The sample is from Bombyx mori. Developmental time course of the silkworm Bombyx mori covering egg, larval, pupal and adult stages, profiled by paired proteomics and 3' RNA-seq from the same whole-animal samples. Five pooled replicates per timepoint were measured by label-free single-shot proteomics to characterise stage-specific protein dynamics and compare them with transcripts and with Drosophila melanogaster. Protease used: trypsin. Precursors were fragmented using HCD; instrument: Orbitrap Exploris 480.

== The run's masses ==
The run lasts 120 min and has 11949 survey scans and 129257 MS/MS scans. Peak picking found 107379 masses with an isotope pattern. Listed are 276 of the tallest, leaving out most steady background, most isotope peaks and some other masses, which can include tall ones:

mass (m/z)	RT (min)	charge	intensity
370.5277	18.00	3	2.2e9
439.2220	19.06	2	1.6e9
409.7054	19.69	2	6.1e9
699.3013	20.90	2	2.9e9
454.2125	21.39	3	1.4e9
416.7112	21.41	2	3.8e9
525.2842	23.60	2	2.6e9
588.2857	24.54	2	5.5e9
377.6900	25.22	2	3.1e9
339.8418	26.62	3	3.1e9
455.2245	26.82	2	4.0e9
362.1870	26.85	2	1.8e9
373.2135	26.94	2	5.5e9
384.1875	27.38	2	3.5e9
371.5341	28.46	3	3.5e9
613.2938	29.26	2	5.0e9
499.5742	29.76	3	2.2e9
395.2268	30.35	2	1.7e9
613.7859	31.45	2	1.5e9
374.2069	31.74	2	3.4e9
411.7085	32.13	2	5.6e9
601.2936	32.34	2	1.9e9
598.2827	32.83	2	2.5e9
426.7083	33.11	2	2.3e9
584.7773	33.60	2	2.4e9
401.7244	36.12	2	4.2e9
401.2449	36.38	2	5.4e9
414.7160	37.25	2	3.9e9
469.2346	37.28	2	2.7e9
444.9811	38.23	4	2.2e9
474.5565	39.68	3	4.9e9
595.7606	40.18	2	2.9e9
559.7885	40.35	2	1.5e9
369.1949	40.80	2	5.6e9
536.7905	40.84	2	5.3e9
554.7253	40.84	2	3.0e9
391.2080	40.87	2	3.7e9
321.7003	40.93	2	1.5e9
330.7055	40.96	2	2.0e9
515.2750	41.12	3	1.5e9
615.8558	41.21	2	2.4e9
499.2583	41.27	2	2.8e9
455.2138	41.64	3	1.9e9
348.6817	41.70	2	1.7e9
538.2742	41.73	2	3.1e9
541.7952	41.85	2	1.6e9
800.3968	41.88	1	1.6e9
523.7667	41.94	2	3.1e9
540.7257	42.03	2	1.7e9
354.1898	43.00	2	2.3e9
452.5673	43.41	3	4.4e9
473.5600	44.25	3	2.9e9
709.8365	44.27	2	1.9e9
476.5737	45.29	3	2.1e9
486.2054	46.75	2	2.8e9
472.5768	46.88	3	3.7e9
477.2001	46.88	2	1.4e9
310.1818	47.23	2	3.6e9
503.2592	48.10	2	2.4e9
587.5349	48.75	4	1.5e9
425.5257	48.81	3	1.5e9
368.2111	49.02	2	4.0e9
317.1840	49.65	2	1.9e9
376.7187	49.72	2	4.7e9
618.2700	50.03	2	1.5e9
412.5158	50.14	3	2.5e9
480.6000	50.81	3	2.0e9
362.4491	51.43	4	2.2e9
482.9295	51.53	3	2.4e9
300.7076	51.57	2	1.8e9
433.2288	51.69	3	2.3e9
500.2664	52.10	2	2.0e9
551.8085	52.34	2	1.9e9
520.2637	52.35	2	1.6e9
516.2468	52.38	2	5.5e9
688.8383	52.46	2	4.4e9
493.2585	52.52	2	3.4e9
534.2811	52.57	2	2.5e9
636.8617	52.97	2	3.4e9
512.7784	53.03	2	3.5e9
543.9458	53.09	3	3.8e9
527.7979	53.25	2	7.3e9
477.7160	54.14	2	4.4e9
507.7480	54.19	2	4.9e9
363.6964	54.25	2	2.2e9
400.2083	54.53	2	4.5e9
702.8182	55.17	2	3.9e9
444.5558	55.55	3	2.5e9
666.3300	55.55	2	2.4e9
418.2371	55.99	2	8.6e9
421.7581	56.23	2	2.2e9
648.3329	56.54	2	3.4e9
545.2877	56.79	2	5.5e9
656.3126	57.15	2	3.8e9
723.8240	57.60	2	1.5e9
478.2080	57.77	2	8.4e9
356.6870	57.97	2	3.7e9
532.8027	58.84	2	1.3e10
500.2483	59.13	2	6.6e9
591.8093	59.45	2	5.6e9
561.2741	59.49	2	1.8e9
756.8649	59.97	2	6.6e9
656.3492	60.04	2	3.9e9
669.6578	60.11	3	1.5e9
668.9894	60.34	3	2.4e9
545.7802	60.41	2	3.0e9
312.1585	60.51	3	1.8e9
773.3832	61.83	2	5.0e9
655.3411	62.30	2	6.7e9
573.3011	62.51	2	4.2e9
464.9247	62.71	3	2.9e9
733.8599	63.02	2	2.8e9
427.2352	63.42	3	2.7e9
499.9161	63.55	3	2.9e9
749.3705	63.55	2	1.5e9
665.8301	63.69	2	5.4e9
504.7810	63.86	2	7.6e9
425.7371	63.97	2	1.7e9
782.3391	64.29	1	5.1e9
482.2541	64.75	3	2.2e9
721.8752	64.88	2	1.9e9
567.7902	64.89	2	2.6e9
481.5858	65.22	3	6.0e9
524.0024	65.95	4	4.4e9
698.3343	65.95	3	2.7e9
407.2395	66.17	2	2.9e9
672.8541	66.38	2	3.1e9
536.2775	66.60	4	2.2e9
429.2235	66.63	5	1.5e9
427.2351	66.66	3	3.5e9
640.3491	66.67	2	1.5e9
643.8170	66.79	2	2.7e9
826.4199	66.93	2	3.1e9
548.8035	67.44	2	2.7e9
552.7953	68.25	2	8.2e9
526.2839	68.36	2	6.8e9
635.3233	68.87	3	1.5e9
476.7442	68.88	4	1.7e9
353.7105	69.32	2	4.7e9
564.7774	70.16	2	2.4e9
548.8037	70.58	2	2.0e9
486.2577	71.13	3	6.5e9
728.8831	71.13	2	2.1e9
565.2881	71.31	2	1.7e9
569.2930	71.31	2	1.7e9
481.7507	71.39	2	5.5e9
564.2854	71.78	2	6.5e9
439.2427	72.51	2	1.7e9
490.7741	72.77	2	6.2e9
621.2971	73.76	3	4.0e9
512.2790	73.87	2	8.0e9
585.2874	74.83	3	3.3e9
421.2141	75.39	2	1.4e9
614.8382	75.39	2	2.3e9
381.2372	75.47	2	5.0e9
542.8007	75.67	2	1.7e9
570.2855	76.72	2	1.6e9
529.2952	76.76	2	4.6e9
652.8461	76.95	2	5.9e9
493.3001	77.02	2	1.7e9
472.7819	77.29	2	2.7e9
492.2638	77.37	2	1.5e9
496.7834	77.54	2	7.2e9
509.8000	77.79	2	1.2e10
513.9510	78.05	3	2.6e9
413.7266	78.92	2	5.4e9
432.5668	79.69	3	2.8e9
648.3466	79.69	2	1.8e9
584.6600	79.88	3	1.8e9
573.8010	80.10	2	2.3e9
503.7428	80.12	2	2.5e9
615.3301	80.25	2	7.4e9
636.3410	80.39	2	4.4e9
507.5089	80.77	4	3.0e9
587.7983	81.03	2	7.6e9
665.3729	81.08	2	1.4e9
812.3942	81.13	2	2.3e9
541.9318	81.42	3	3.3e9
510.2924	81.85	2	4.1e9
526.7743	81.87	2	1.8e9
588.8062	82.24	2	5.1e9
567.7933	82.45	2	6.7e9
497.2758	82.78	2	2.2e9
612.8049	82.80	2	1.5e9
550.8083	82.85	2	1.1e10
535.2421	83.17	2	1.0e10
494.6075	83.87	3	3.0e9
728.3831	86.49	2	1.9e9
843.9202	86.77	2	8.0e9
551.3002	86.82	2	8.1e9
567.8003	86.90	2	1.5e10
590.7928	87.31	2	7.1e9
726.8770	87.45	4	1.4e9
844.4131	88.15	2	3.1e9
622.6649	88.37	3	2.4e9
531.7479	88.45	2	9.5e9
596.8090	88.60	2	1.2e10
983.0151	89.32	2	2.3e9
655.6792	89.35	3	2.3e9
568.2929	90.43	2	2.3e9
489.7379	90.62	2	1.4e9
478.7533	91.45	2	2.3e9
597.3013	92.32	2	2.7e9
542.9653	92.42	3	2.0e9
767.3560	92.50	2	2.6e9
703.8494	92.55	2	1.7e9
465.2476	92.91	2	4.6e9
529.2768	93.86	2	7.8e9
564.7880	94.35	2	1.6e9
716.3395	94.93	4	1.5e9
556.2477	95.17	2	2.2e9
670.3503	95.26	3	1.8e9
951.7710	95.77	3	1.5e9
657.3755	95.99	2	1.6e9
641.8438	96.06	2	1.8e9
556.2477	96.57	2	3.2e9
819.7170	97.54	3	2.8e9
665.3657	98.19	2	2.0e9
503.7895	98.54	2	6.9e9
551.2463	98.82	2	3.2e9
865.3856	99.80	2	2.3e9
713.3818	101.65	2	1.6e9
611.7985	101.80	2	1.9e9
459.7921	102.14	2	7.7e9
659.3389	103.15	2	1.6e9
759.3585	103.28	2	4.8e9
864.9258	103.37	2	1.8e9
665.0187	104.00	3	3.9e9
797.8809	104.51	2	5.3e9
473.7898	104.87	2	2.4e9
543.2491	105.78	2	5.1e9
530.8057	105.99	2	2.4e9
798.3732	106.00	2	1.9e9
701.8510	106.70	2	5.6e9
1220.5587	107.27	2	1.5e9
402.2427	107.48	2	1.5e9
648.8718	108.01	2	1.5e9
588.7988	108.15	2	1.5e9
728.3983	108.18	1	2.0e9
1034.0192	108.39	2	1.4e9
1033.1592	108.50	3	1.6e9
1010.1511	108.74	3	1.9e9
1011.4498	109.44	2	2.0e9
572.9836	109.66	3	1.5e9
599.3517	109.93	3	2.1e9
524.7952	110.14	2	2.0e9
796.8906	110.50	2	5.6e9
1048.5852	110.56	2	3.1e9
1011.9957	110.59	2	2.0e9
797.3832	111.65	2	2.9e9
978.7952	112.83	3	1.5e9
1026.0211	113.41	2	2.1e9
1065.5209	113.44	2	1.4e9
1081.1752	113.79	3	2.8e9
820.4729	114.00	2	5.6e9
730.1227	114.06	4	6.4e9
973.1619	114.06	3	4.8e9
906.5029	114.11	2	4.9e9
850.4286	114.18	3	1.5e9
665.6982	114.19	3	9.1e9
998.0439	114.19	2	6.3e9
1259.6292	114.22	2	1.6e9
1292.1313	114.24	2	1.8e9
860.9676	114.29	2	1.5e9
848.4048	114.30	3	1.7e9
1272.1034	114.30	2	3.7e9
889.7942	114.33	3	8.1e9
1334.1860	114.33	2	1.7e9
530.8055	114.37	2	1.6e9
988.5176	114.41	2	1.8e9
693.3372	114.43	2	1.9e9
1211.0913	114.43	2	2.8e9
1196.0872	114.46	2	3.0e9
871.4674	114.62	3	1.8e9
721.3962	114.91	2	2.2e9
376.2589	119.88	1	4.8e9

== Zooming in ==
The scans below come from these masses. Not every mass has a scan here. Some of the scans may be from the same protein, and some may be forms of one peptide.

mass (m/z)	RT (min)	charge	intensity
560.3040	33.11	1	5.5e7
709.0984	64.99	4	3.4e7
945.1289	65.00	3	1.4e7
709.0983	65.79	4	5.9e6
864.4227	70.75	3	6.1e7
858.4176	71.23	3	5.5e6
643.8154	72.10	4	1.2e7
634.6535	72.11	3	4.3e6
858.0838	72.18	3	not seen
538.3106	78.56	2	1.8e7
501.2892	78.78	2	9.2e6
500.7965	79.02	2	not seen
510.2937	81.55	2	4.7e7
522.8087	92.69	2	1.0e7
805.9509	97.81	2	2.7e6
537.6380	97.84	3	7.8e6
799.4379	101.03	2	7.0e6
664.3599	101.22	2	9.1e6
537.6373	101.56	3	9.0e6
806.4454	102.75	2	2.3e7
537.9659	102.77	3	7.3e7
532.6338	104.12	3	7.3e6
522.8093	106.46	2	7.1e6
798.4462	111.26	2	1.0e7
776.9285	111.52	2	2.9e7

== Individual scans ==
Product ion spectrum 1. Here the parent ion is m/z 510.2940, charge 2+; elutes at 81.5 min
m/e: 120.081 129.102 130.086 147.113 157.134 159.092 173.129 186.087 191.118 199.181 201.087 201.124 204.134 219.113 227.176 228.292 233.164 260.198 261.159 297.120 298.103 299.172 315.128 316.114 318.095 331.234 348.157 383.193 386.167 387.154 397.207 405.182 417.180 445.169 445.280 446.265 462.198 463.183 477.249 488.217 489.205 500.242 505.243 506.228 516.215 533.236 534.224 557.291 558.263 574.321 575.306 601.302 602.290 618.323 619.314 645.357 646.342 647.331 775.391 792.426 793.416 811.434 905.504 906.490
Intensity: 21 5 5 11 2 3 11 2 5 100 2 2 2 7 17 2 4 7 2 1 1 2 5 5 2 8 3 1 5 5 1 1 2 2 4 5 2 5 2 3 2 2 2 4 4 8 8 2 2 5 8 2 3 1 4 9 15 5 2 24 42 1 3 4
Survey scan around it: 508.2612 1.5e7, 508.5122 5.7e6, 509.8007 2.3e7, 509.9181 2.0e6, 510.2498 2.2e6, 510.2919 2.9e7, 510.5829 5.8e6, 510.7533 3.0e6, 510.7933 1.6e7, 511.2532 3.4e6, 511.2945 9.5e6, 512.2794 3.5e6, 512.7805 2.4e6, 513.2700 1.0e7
Ions assigned: 120.081: immonium F, 129.102: y1-H2O, 130.086: y1-NH3, 147.113: y1, 191.118: internal FA-CO, 199.181: a2, 201.087: internal AE, 219.113: internal FA, 227.176: b2, 233.164: internal IF-CO, 260.198: y2, 261.159: internal IF, 298.103: internal AEN(+0.98)-H2O, 316.114: internal AEN(+0.98), 331.234: y3, 348.157: internal FAE, 387.154: internal AEN(+0.98)A, 397.207: y7^2, 445.280: b4, 446.265: y4, 463.183: internal FAEN(+0.98), 557.291: y5-H2O, 574.321: b5, 575.306: y5, 646.342: y6, 775.391: y7-H2O, 793.416: y7, 906.490: y8
Peptide: LIFAEN(+0.98)AIK, firm, 98%

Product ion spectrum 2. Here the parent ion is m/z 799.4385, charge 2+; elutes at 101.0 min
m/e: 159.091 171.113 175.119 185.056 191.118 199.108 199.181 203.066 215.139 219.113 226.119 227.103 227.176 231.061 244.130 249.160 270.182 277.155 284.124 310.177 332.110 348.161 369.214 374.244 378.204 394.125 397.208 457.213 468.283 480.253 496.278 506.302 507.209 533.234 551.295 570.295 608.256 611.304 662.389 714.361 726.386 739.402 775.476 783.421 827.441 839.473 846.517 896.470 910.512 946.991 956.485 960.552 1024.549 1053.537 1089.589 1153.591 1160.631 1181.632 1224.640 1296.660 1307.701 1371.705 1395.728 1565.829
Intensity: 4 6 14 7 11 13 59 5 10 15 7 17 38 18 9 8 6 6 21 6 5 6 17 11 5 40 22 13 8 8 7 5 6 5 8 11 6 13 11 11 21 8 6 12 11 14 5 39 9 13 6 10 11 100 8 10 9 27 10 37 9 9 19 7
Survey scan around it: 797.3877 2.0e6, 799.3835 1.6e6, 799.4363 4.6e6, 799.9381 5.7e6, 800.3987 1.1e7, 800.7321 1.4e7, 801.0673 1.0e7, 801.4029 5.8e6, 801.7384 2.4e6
Against scan 1, this peptide measures about 578.29 Da heavier. Recurring here: scan 1's b2. Moved by the same mass: scan 1's y4 to 1024.549 (y8 here), y5 to 1153.591 (y9 here), y6 to 1224.640 (y10 here), y7 to 1371.705 (y11 here).
Ions assigned: 199.181: a2, 227.176: b2, 310.177: y2, 374.244: b3, 457.213: y3, 506.302: y4-CH4SO, 570.295: y4, 662.389: y5-CH4SO, 726.386: y5, 775.476: y6-CH4SO, 839.473: y6, 910.512: y7, 960.552: y8-CH4SO, 1024.549: y8, 1089.589: y9-CH4SO, 1153.591: y9, 1160.631: y10-CH4SO, 1224.640: y10, 1307.701: y11-CH4SO, 1371.705: y11
Peptide: LIFAENAIK(+27.99)LM(+15.99)YK, good, 90%

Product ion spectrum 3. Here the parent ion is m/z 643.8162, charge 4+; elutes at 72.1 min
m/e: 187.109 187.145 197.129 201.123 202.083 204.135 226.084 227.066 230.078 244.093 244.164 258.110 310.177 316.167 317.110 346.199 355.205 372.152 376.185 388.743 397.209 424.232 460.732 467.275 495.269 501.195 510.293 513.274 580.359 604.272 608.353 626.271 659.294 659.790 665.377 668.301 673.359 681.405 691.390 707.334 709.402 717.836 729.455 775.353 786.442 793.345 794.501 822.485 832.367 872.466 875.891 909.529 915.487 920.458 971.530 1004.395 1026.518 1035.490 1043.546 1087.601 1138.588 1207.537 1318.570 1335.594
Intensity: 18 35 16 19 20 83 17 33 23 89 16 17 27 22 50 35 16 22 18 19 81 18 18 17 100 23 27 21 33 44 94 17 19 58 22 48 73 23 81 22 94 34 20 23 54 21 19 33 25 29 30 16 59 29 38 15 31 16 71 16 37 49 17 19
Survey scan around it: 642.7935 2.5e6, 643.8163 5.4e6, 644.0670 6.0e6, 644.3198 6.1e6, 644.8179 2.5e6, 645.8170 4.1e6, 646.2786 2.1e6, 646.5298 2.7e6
Ions assigned: 187.109: y2-NH3, 201.123: internal LS, 202.083: internal SN, 204.135: y2, 230.078: internal ND, 317.110: internal SND, 346.199: b7-H2O^2, 355.205: b7^2, 376.185: y4, 424.232: b4, 460.732: y9^2, 467.275: a5, 495.269: b5, 580.359: a6, 604.272: y12^2, 608.353: b6, 659.294: y13-H2O^2, 659.790: y13-NH3^2, 668.301: y13^2, 681.405: a7, 691.390: b7-H2O, 707.334: y7, 709.402: b7, 717.836: y14^2, 775.353: y15^2, 822.485: b8, 832.367: y16^2, 875.891: y17^2, 920.458: y9, 1035.490: y10, 1138.588: b11, 1207.537: y12, 1318.570: y13-NH3, 1335.594: y13
Peptide: RD(-18.01)GLALTLSNDVQGDDGRPAYGDGK, good, 85%

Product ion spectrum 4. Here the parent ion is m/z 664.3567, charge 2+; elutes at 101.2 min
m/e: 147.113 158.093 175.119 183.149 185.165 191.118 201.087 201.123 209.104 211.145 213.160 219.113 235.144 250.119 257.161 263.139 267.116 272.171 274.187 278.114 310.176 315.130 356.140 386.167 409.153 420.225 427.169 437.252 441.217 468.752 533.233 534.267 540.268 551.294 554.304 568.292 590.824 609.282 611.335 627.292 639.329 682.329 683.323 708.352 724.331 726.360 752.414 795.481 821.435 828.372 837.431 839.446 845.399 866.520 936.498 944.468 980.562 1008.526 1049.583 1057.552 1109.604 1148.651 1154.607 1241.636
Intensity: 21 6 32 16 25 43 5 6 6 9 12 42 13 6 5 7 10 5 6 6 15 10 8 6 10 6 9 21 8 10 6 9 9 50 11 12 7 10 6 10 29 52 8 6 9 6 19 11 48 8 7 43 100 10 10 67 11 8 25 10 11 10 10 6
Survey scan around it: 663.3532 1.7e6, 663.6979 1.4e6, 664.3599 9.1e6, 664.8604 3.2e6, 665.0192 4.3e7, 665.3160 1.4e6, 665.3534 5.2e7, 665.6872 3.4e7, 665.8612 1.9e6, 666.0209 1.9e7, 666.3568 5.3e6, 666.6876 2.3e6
Ions assigned: 147.113: y1, 191.118: a2, 219.113: b2, 310.176: y2, 441.217: y3, 533.233: b5, 554.304: y4, 590.824: y10^2, 795.481: y6, 866.520: y7, 980.562: y8, 1109.604: y9
Peptide: FAENAIKLMYK, firm, 99%

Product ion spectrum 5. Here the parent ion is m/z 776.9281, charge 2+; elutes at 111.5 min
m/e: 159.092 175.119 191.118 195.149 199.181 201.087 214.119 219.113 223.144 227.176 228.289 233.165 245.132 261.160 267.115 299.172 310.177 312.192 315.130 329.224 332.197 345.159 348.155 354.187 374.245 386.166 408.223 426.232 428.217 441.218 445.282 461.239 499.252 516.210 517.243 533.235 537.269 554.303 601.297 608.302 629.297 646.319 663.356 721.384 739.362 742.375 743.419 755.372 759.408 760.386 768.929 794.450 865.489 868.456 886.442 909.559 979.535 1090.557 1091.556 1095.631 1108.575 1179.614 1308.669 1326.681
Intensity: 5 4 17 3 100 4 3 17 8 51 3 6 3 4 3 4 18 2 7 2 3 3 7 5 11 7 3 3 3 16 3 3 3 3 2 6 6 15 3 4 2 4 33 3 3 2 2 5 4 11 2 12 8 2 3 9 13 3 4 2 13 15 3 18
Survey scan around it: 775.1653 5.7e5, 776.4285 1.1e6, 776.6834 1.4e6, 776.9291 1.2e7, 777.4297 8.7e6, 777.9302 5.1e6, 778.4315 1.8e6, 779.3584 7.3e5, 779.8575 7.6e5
Ions assigned: -
Peptide: no confident match

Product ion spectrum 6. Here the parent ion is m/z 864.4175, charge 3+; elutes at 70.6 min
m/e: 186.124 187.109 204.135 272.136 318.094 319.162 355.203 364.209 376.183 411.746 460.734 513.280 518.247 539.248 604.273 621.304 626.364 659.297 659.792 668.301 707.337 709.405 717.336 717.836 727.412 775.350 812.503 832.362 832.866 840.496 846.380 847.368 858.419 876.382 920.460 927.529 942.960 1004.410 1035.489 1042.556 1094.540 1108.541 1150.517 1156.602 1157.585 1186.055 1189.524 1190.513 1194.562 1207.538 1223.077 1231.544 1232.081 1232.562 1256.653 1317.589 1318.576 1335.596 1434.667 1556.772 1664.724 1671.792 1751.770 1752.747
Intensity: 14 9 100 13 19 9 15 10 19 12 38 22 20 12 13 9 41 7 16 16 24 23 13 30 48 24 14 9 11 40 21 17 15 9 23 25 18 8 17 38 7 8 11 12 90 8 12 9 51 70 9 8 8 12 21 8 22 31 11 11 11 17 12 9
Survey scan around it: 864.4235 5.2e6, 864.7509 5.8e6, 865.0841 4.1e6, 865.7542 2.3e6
Against scan 3, this peptide measures about 18.99 Da heavier. The peaks in common include scan 3's y9^2, y10, y12, y12^2, y13, y13^2, y14^2 and y15^2. Shifted by that mass: that scan's b11 to 1157.585.
Ions assigned: 186.124: y2-H2O, 187.109: y2-NH3, 204.135: y2, 272.136: b2, 318.094: internal SN(+0.98)D, 319.162: y3, 355.203: b7-H2O^2, 364.209: b7^2, 376.183: y4, 411.746: b8-H2O^2, 460.734: y9^2, 513.280: b5, 518.247: y10^2, 539.248: y5, 604.273: y12^2, 626.364: b6, 659.297: y13-H2O^2, 659.792: y13-NH3^2, 668.301: y13^2, 707.337: y7, 709.405: b7-H2O, 717.836: y14^2, 727.412: b7, 775.350: y15^2, 812.503: a8, 832.866: y16^2, 840.496: b8, 858.419: p-H2O^3, 876.382: y17^2, 920.460: y9, 927.529: b9, 942.960: b18^2, 1035.489: y10, 1042.556: b10, 1108.541: b21^2, 1150.517: y11, 1157.585: b11, 1186.055: b23-NH3^2, 1189.524: y12-H2O, 1190.513: y12-NH3, 1194.562: b23^2, 1207.538: y12, 1223.077: b24^2, 1256.653: b12, 1317.589: y13-H2O, 1318.576: y13-NH3, 1335.596: y13, 1434.667: y14, 1556.772: b15, 1664.724: y16, 1671.792: b16
Peptide: RDGLALTLSN(+0.98)DVQGDDGRPAYGDGK, firm, 99%

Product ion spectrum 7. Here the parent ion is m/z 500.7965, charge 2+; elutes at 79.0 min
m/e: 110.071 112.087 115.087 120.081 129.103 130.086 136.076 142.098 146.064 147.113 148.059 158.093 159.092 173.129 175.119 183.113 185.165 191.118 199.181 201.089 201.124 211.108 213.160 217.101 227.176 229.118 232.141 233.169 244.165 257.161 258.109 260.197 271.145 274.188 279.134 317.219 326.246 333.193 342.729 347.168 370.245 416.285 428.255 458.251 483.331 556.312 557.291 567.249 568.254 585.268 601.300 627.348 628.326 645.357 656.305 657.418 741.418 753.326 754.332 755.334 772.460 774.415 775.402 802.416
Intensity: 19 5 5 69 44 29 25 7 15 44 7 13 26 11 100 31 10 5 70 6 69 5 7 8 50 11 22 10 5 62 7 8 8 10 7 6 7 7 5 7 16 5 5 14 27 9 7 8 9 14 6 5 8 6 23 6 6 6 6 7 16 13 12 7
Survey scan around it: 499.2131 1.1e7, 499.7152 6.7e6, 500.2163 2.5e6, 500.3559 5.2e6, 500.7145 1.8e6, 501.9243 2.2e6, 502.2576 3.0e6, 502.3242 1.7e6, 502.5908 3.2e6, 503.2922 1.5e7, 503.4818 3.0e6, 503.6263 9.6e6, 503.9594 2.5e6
Relative to scan 1, this peptide measures about 19.00 Da lighter. The peaks in common include scan 1's b2, y1 and y2. Moved by the same mass: scan 1's y6 to 627.348, y7 to 774.415.
Ions assigned: 120.081: immonium F, 129.103: y1-H2O, 130.086: y1-NH3, 147.113: y1, 199.181: a2, 227.176: b2, 260.197: y2, 428.255: y4-NH3, 556.312: b5, 627.348: y6, 774.415: y7
Peptide: LIFAE(-18.01)NAIK, good, 85%

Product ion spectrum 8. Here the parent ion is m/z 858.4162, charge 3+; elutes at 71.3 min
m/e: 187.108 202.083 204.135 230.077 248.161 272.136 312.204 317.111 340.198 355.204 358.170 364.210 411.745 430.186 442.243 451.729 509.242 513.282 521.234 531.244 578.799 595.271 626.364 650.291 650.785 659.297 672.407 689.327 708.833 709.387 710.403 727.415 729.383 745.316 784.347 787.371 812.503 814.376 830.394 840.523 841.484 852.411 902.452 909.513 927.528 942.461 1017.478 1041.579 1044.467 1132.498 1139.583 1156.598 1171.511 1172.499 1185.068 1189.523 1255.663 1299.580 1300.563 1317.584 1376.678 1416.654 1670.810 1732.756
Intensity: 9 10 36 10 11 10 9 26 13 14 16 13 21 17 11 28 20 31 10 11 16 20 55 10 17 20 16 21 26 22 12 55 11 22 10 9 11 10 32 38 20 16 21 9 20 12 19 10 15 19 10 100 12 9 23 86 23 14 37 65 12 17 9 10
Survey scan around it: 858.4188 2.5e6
Ions assigned: -
Peptide: none found

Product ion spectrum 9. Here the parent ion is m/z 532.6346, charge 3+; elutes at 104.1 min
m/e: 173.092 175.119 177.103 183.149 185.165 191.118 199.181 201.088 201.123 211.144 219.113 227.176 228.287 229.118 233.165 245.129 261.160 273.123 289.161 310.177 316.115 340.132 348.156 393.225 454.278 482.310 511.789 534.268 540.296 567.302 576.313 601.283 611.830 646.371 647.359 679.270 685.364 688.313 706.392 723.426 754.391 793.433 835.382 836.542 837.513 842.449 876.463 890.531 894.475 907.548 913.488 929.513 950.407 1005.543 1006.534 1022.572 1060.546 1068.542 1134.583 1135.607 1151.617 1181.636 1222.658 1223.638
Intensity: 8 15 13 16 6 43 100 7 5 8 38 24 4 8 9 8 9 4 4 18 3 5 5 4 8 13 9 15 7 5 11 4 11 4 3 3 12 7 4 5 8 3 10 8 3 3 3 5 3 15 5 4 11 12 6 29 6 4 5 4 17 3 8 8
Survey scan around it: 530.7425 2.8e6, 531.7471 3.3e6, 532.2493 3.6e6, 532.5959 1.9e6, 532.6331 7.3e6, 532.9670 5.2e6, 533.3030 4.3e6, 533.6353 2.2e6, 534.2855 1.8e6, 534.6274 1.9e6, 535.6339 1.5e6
Ions assigned: -
Peptide: unidentified

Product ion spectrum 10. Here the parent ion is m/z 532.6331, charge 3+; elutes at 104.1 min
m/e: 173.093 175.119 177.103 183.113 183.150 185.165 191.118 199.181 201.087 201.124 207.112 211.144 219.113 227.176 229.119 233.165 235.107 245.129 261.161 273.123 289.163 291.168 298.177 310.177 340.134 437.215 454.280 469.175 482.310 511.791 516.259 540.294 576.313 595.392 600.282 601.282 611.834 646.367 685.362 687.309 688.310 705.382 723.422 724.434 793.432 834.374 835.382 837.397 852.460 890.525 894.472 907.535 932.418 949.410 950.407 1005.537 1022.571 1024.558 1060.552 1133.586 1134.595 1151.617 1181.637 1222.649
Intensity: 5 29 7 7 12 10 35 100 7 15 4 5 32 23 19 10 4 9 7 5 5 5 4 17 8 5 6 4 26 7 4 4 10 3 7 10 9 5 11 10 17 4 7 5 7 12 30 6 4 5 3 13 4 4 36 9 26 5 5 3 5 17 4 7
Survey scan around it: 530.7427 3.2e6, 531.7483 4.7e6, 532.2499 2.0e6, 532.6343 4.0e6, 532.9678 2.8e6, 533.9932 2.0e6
Ions assigned: -
Peptide: no peptide assigned

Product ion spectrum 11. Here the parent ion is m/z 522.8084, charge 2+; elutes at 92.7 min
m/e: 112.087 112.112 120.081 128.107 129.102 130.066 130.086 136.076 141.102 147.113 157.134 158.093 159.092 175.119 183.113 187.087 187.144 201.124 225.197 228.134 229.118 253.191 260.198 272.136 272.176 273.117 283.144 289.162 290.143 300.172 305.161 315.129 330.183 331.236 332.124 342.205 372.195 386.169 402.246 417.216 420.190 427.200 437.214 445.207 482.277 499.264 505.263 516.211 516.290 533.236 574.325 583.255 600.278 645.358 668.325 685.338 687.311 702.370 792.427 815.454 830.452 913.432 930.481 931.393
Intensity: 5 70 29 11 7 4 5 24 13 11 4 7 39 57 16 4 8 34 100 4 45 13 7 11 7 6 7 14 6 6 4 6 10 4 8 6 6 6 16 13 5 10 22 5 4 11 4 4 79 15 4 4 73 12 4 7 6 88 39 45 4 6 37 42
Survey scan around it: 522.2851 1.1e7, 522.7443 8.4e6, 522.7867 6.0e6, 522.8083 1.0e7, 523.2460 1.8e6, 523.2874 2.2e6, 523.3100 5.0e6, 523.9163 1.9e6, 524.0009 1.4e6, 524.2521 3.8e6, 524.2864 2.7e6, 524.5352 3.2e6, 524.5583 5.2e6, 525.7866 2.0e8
Relative to scan 1, this peptide measures about 25.03 Da heavier. Shared peaks include scan 1's y1, y2 and y3.
Ions assigned: 112.112: a1, 120.081: immonium F, 129.102: y1-H2O, 130.086: y1-NH3, 147.113: y1, 225.197: a2, 253.191: b2, 260.198: y2, 315.129: internal AEN, 331.236: y3, 386.169: internal AENA, 574.325: y5, 645.358: y6, 792.427: y7
Peptide: (+26.02)-LIFAENAIK, fair, 70%

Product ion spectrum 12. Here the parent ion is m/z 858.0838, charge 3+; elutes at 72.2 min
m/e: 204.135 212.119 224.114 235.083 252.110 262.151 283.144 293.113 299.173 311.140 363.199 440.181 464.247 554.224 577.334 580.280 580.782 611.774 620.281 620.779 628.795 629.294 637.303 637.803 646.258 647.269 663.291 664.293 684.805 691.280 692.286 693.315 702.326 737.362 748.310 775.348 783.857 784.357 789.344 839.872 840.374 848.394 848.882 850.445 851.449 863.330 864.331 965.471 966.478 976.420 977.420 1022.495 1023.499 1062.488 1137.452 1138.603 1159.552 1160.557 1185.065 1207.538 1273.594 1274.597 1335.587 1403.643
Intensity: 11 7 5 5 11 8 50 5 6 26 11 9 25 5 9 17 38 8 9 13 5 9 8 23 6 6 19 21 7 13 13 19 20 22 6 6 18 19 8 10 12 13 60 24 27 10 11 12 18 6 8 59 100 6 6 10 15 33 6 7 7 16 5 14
Ions assigned: 204.135: y2, 775.348: y15^2, 1185.065: b23^2, 1207.538: y12, 1335.587: y13
Peptide: RD(-18.01)GLALTLSNDVQGDDGRPAYGDGK, speculative, 15% / RDGLALT(-18.01)LSNDVQGDDGRPAYGDGK, speculative, 10% / RDGLALTLS(-18.01)NDVQGDDGRPAYGDGK, speculative, 10%

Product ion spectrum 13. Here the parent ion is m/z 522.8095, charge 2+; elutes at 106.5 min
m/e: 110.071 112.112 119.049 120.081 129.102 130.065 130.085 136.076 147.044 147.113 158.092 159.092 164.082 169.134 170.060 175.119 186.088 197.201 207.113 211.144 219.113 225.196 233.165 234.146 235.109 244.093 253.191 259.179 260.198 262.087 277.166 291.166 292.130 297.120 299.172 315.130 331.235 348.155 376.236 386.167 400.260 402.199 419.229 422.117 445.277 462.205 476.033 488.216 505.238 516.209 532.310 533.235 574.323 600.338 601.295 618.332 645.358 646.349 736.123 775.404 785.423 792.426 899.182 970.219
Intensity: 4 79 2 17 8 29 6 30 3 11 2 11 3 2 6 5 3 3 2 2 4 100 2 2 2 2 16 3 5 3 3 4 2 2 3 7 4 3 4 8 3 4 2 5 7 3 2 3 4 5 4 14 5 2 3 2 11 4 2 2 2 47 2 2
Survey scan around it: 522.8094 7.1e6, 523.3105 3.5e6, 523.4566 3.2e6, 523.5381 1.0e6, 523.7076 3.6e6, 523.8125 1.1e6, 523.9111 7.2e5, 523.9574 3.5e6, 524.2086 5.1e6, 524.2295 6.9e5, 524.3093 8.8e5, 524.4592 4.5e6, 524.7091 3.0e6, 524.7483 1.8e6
Against scan 1, the neutral mass is about 25.03 Da heavier. Recurring here: scan 1's y1, y2 and y3.
Ions assigned: 112.112: a1, 120.081: immonium F, 129.102: y1-H2O, 130.085: y1-NH3, 147.113: y1, 158.092: internal NA-CO, 186.088: internal NA, 219.113: internal FA, 225.196: a2, 244.093: internal EN, 253.191: b2, 260.198: y2, 297.120: internal AEN-H2O, 299.172: internal NAI, 315.130: internal AEN, 331.235: y3, 348.155: internal FAE, 386.167: internal AENA, 400.260: b3, 445.277: y4, 574.323: y5, 600.338: b5, 645.358: y6, 775.404: y7-NH3, 785.423: b7, 792.426: y7
Peptide: (+26.02)-LIFAENAIK, good, 85%

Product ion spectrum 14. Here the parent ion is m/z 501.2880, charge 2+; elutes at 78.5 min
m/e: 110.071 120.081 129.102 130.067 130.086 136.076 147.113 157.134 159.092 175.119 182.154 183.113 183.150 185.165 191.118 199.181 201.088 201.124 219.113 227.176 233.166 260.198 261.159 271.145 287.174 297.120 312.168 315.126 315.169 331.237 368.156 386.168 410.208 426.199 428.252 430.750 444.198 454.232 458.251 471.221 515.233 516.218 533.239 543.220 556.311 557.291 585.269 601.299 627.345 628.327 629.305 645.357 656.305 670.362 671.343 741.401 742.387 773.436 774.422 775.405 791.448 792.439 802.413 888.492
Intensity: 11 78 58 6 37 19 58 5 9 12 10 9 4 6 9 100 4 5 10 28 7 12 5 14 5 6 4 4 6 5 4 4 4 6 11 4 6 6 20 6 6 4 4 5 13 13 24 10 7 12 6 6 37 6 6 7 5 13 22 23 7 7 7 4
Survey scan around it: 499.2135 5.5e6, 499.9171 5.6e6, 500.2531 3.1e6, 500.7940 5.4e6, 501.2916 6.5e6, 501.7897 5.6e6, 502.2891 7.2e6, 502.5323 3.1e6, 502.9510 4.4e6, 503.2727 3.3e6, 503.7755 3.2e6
Against scan 7, the neutral mass is about 0.98 Da heavier. The peaks in common include that scan's b2, y1 and y2. Shifted by that mass: that scan's y6 to 628.327, y7 to 775.405.
Ions assigned: 120.081: immonium F, 129.102: y1-H2O, 130.086: y1-NH3, 147.113: y1, 191.118: internal FA-CO, 199.181: a2, 201.088: internal AE, 219.113: internal FA, 227.176: b2, 233.166: internal IF-CO, 260.198: y2, 261.159: internal IF, 331.237: y3, 428.252: y4, 556.311: b5-H2O, 557.291: y5, 628.327: y6, 671.343: b6, 742.387: b7, 775.405: y7, 888.492: y8
Peptide: LIFAEN(-17.03)AIK, fair, 75%

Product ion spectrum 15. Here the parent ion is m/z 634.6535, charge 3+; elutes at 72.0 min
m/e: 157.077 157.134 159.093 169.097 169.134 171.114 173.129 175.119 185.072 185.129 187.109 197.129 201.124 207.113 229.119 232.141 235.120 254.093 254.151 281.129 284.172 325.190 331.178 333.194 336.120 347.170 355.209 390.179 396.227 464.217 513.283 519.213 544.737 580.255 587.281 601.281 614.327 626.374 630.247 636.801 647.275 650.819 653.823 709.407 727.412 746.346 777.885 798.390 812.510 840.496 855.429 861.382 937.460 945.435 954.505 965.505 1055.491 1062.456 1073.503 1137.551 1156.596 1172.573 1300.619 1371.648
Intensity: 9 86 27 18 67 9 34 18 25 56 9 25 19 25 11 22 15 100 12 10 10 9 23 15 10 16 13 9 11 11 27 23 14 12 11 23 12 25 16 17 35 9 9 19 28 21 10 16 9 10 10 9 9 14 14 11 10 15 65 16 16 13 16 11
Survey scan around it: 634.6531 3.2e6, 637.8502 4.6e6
Against scan 6, this peptide measures about 689.29 Da lighter. The peaks in common include that scan's b5, b6, b7 and b8.
Ions assigned: 175.119: y1, 232.141: y2, 347.170: y3, 355.209: b7-H2O^2, 513.283: b5, 519.213: y5, 626.374: b6, 630.247: y6-NH3, 647.275: y6, 709.407: b7-H2O, 727.412: b7, 746.346: y7, 840.496: b8, 861.382: y8, 1062.456: y10, 1156.596: b11, 1371.648: y13-H2O
Peptide: RDGLALTLSNDVQGDDGR, good, 90%

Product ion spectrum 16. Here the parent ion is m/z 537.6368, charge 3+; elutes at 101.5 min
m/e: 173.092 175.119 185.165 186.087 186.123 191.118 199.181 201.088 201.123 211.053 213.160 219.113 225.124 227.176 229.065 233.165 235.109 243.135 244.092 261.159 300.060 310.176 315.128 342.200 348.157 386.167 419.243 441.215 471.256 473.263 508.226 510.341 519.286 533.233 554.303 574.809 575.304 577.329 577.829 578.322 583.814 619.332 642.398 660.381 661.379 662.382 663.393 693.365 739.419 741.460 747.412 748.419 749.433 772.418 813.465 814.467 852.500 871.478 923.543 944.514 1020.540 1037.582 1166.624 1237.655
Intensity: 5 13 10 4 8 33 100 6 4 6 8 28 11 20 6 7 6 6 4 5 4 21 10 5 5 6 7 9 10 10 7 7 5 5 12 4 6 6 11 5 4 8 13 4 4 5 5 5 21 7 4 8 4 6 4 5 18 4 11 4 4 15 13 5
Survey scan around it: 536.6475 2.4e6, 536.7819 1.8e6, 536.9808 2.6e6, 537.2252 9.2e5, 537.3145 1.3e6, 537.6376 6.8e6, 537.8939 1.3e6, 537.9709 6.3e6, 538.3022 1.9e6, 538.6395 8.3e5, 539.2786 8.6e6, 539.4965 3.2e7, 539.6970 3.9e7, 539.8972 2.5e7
Relative to scan 4, the neutral mass is about 283.19 Da heavier. Recurring here: that scan's y2, y3 and y4.
Ions assigned: 173.092: internal AE-CO, 186.087: internal NA, 191.118: internal FA-CO, 199.181: a2, 201.088: internal AE, 219.113: internal FA, 227.176: b2, 233.165: internal IF-CO, 244.092: internal EN, 261.159: internal IF, 310.176: y2, 315.128: internal AEN, 348.157: internal FAE, 386.167: internal AENA, 441.215: y3, 519.286: y8^2, 554.303: y4, 574.809: y9-H2O^2, 575.304: y9-NH3^2, 577.329: b10-NH3^2, 583.814: y9^2, 619.332: y10^2, 739.419: y5, 852.500: y6, 923.543: y7, 1020.540: y8-NH3, 1037.582: y8, 1166.624: y9, 1237.655: y10
Peptide: LIFAENAIK(+57.02)LMYK, good, 90%

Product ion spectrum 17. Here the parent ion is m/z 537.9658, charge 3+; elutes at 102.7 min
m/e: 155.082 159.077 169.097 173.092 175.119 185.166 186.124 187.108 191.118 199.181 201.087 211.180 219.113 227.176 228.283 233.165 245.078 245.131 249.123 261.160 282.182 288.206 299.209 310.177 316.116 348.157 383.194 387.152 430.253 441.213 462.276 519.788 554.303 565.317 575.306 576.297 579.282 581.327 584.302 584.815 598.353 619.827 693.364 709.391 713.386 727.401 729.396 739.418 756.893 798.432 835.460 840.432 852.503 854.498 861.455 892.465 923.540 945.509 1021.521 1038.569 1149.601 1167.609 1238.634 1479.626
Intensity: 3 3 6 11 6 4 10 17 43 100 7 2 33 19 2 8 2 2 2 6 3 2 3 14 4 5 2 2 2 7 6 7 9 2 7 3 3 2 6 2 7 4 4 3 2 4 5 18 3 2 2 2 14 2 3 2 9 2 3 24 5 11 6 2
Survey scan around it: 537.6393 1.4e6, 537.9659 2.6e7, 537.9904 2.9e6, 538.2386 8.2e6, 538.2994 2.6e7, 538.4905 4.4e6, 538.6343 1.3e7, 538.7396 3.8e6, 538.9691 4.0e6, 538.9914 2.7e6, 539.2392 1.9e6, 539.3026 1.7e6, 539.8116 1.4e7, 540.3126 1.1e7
Compared with scan 16, the neutral mass is about 0.99 Da heavier. Shared peaks include scan 16's b2, y2 and y4. Moved by the same mass, divided by the ion's charge: that scan's y8 to 1038.569, y8^2 to 519.788, y9 to 1167.609, y10^2 to 619.827.
Ions assigned: 173.092: internal AE-CO, 191.118: internal FA-CO, 199.181: a2, 201.087: internal AE, 219.113: internal FA, 227.176: b2, 233.165: internal IF-CO, 245.131: internal LM, 261.160: internal IF, 310.177: y2, 348.157: internal FAE, 519.788: y8^2, 554.303: y4, 575.306: y9-H2O^2, 619.827: y10^2, 693.364: y11^2, 1038.569: y8, 1149.601: y9-H2O, 1167.609: y9
Peptide: LIFAENAIK(+58.01)LMYK, fair, 70%

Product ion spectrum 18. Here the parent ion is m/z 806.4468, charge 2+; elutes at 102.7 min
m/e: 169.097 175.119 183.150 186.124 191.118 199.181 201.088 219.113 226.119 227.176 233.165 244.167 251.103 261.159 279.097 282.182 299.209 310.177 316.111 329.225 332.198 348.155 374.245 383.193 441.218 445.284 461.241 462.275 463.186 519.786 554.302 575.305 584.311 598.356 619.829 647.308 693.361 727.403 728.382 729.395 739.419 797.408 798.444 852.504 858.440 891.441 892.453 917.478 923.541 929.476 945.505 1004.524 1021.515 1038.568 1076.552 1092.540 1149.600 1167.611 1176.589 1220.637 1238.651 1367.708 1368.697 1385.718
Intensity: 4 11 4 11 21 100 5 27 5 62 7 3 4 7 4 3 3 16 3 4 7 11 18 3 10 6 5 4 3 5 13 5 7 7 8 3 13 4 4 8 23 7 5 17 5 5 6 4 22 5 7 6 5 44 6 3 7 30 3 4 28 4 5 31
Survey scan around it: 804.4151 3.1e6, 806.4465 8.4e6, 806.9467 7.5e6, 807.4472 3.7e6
Compared with scan 16, this peptide measures about 0.99 Da heavier. Recurring here: scan 16's b2, y2, y3 and y4. Moved by the same mass, divided by the ion's charge: scan 16's y8 to 1038.568, y8^2 to 519.786, y9 to 1167.611, y9^2 to 584.311, y10 to 1238.651.
Ions assigned: 191.118: internal FA-CO, 199.181: a2, 201.088: internal AE, 219.113: internal FA, 227.176: b2, 233.165: internal IF-CO, 261.159: internal IF, 310.177: y2, 332.198: internal IFA, 348.155: internal FAE, 374.245: b3, 441.218: y3, 445.284: b4, 461.241: internal IFAE, 519.786: y8^2, 554.302: y4, 575.305: y9-H2O^2, 584.311: y9^2, 619.829: y10^2, 693.361: y11^2, 1038.568: y8, 1149.600: y9-H2O, 1167.611: y9, 1220.637: y10-H2O, 1238.651: y10, 1367.708: y11-H2O, 1368.697: y11-NH3, 1385.718: y11
Peptide: LIFAENAIK(+58.01)LMYK, fair, 70%

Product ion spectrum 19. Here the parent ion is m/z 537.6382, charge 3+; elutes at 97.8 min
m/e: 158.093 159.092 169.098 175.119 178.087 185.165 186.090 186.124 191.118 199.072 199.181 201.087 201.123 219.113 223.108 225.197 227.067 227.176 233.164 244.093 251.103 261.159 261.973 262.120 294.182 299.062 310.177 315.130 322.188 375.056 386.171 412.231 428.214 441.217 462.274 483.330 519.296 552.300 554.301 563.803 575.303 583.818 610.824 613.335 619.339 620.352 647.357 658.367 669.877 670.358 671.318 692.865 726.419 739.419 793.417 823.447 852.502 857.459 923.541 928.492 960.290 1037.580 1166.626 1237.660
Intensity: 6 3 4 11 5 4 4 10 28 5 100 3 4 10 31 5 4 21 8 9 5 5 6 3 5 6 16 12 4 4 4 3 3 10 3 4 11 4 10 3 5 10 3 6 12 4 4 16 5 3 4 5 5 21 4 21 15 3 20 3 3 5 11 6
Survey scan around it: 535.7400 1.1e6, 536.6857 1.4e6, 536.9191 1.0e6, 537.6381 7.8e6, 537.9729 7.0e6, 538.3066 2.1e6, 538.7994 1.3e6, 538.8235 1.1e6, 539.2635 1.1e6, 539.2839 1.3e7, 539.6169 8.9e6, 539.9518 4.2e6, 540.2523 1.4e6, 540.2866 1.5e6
The same precursor as scan 16, but 4 min earlier. The peaks in common include that scan's y6, y7, y8, y8^2, y9, y9^2, y10 and y10^2.
Ions assigned: 191.118: internal FA-CO, 199.181: a2, 201.087: internal AE, 219.113: internal FA, 227.176: b2, 233.164: internal IF-CO, 244.093: internal EN, 261.159: internal IF, 310.177: y2, 315.130: internal AEN, 386.171: internal AENA, 428.214: internal ENAI, 441.217: y3, 462.274: y7^2, 483.330: internal AIK(+57.02)L, 519.296: y8^2, 554.301: y4, 575.303: y9-NH3^2, 583.818: y9^2, 610.824: y10-NH3^2, 619.339: y10^2, 670.358: b6-H2O, 692.865: y11^2, 739.419: y5, 852.502: y6, 923.541: y7, 1037.580: y8, 1166.626: y9, 1237.660: y10
Peptide: LIFAENAIK(+57.02)LMYK, good, 90%

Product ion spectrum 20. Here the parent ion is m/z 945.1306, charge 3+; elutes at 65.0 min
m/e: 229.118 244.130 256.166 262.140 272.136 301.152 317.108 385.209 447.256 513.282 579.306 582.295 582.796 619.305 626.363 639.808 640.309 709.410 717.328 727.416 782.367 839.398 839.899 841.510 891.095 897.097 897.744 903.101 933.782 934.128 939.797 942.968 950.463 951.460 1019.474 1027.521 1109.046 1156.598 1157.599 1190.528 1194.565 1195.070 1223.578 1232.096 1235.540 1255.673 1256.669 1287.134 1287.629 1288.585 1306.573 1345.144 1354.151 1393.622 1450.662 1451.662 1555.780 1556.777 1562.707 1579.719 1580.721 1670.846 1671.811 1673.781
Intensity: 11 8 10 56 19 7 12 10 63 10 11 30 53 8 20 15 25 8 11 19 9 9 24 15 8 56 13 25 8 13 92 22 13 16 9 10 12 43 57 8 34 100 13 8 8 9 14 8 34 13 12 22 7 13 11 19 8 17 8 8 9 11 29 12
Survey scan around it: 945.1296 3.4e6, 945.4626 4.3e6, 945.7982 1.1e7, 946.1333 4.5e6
Compared with scan 15, the neutral mass is about 931.43 Da heavier. The peaks in common include scan 15's b5, b6, b7 and b11. Shifted by that mass: scan 15's y5 to 1450.662 (y14 here).
Ions assigned: 244.130: y2-H2O, 262.140: y2, 272.136: b2, 301.152: y6-H2O^2, 317.108: internal SND, 447.256: y4, 513.282: b5, 582.295: y11^2, 619.305: y6, 626.363: b6, 639.808: y12^2, 709.410: b7-H2O, 717.328: y14-NH3^2, 727.416: b7, 782.367: y7, 839.398: y16^2, 950.463: y9, 1156.598: b11, 1157.599: b11+i, 1255.673: b12, 1256.669: b12+i, 1393.622: y13, 1450.662: y14, 1555.780: b15
Peptide: RDGLALTLSNDVQGDDGRPAYGDGKDK, firm, 99%

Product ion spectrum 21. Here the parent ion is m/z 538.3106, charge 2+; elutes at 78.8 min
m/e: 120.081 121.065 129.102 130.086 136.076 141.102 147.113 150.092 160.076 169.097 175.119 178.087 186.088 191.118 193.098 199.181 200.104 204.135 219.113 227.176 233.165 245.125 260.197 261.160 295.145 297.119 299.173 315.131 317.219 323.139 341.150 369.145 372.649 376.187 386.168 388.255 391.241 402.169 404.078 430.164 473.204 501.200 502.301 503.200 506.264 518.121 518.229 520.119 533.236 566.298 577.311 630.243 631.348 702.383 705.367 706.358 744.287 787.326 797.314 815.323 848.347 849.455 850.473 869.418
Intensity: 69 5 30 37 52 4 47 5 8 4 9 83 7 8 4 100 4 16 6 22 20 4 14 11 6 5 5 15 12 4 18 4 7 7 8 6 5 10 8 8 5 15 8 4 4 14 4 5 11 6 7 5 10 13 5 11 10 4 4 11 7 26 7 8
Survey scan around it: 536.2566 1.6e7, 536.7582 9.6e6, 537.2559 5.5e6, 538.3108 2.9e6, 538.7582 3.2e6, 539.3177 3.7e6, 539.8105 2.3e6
Ions assigned: -
Peptide: no confident match

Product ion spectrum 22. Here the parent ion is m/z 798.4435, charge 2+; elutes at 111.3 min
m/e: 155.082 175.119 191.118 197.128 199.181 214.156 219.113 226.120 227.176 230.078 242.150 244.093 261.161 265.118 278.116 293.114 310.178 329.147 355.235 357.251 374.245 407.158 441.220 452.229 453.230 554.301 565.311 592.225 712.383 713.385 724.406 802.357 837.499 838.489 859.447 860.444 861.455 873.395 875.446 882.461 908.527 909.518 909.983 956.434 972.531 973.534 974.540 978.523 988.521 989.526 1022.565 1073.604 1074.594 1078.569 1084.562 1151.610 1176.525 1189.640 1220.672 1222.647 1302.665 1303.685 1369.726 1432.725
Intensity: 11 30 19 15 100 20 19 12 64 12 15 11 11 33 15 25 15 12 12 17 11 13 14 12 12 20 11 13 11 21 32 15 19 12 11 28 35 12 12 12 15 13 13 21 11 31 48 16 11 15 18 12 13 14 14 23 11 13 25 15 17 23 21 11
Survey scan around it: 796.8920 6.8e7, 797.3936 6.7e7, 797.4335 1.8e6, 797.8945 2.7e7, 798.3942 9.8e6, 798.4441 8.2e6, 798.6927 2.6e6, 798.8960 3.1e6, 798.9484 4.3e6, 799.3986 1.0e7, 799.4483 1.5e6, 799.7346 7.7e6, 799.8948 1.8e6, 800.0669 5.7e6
Relative to scan 16, this peptide measures about 15.02 Da lighter. Recurring here: that scan's b2, y2, y3 and y4. Moved by the same mass: scan 16's y5 to 724.406, y6 to 837.499, y7 to 908.527, y8 to 1022.565, y9 to 1151.610.
Ions assigned: 199.181: a2, 227.176: b2, 310.178: y2, 355.235: internal AIK(+42.01), 374.245: b3, 441.220: y3, 554.301: y4, 724.406: y5, 837.499: y6, 908.527: y7, 1022.565: y8, 1151.610: y9, 1222.647: y10, 1369.726: y11
Peptide: LIFAENAIK(+42.01)LMYK, good, 90%

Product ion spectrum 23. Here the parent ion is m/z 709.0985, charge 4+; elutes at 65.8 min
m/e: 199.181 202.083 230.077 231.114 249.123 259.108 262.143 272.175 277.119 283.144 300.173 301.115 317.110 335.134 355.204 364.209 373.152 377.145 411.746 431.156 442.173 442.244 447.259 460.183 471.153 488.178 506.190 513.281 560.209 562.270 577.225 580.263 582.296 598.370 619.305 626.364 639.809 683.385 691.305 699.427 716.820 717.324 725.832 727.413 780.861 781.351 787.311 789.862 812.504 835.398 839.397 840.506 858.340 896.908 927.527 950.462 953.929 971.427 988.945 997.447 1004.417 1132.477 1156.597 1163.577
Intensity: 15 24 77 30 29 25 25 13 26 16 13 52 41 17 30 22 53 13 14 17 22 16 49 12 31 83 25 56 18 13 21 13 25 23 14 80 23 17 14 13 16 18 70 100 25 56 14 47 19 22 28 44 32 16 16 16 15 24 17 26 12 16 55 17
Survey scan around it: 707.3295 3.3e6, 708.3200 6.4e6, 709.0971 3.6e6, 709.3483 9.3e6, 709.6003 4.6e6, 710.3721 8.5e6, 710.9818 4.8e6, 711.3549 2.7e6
Same neutral mass as scan 20, in a different charge state. The peaks in common include that scan's b11, y2, y4, y6, y9, y11^2, y12^2 and y16^2.
Ions assigned: 202.083: internal SN, 230.077: internal ND, 262.143: y2, 301.115: internal QGD, 317.110: internal SND, 355.204: b7-H2O^2, 364.209: b7^2, 411.746: b8-H2O^2, 442.244: b4, 447.259: y4, 513.281: b5, 582.296: y11^2, 598.370: a6, 619.305: y6, 626.364: b6, 639.809: y12^2, 717.324: y14-NH3^2, 725.832: y14^2, 727.413: b7, 780.861: y15-H2O^2, 781.351: y15-NH3^2, 789.862: y15^2, 835.398: y8-H2O, 839.397: y16^2, 896.908: y17^2, 927.527: b9, 950.462: y9, 953.929: y18^2, 988.945: y19-NH3^2, 997.447: y19^2, 1156.597: b11, 1163.577: y11
Peptide: RDGLALTLSNDVQGDDGRPAYGDGKDK, firm, 99%
Looks chimeric with: YGNLLASC(+57.02)SYDR (2+, m/z 709.82): 335.134: b3, 787.311: y6, 858.340: y7, 971.427: y8

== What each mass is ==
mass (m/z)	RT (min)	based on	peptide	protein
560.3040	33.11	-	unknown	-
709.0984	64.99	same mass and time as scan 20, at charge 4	RDGLALTLSNDVQGDDGRPAYGDGKDK	LP3
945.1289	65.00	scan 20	RDGLALTLSNDVQGDDGRPAYGDGKDK	LP3
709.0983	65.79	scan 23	RDGLALTLSNDVQGDDGRPAYGDGKDK	LP3
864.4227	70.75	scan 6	RDGLALTLSN(+0.98)DVQGDDGRPAYGDGK	LP3
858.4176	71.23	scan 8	unknown	-
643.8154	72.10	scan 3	RD(-18.01)GLALTLSNDVQGDDGRPAYGDGK	LP3
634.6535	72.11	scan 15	RDGLALTLSNDVQGDDGR	LP3 (or a close relative)
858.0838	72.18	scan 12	RD(-18.01)GLALTLSNDVQGDDGRPAYGDGK (only a guess)	LP3, if the peptide is right
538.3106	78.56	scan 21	unknown	-
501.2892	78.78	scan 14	LIFAEN(-17.03)AIK (uncertain)	LP3 (or a close relative), if the peptide is right
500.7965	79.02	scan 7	LIFAE(-18.01)NAIK	LP3 (or a close relative)
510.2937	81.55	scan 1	LIFAEN(+0.98)AIK	LP3 (or a close relative)
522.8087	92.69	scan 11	(+26.02)-LIFAENAIK (uncertain)	LP3 (or a close relative), if the peptide is right
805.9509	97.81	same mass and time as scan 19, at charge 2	LIFAENAIK(+57.02)LMYK	LP3 (or a close relative)
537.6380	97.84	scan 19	LIFAENAIK(+57.02)LMYK	LP3 (or a close relative)
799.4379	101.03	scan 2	LIFAENAIK(+27.99)LM(+15.99)YK	LP3 (or a close relative)
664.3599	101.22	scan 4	FAENAIKLMYK	LP3 (or a close relative)
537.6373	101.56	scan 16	LIFAENAIK(+57.02)LMYK	LP3 (or a close relative)
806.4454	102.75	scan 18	LIFAENAIK(+58.01)LMYK (uncertain)	LP3 (or a close relative), if the peptide is right
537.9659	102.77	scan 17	LIFAENAIK(+58.01)LMYK (uncertain)	LP3 (or a close relative), if the peptide is right
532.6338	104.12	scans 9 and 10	unknown	-
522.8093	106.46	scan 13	(+26.02)-LIFAENAIK	LP3 (or a close relative)
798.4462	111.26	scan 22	LIFAENAIK(+42.01)LMYK	LP3 (or a close relative)
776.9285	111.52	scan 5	unknown	-

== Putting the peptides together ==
- Scans 1, 2, 3, 4, 6, 7, 13, 15, 16, 19, 20, 22 and 23: 6 peptides of Low molecular mass lipoprotein 3 (LP3, Q00802). These scans cover residues 100-139 of its 256 residues. 4 of the peptides could also come from a close relative. Scans 11, 12, 14, 17 and 18 may belong here too.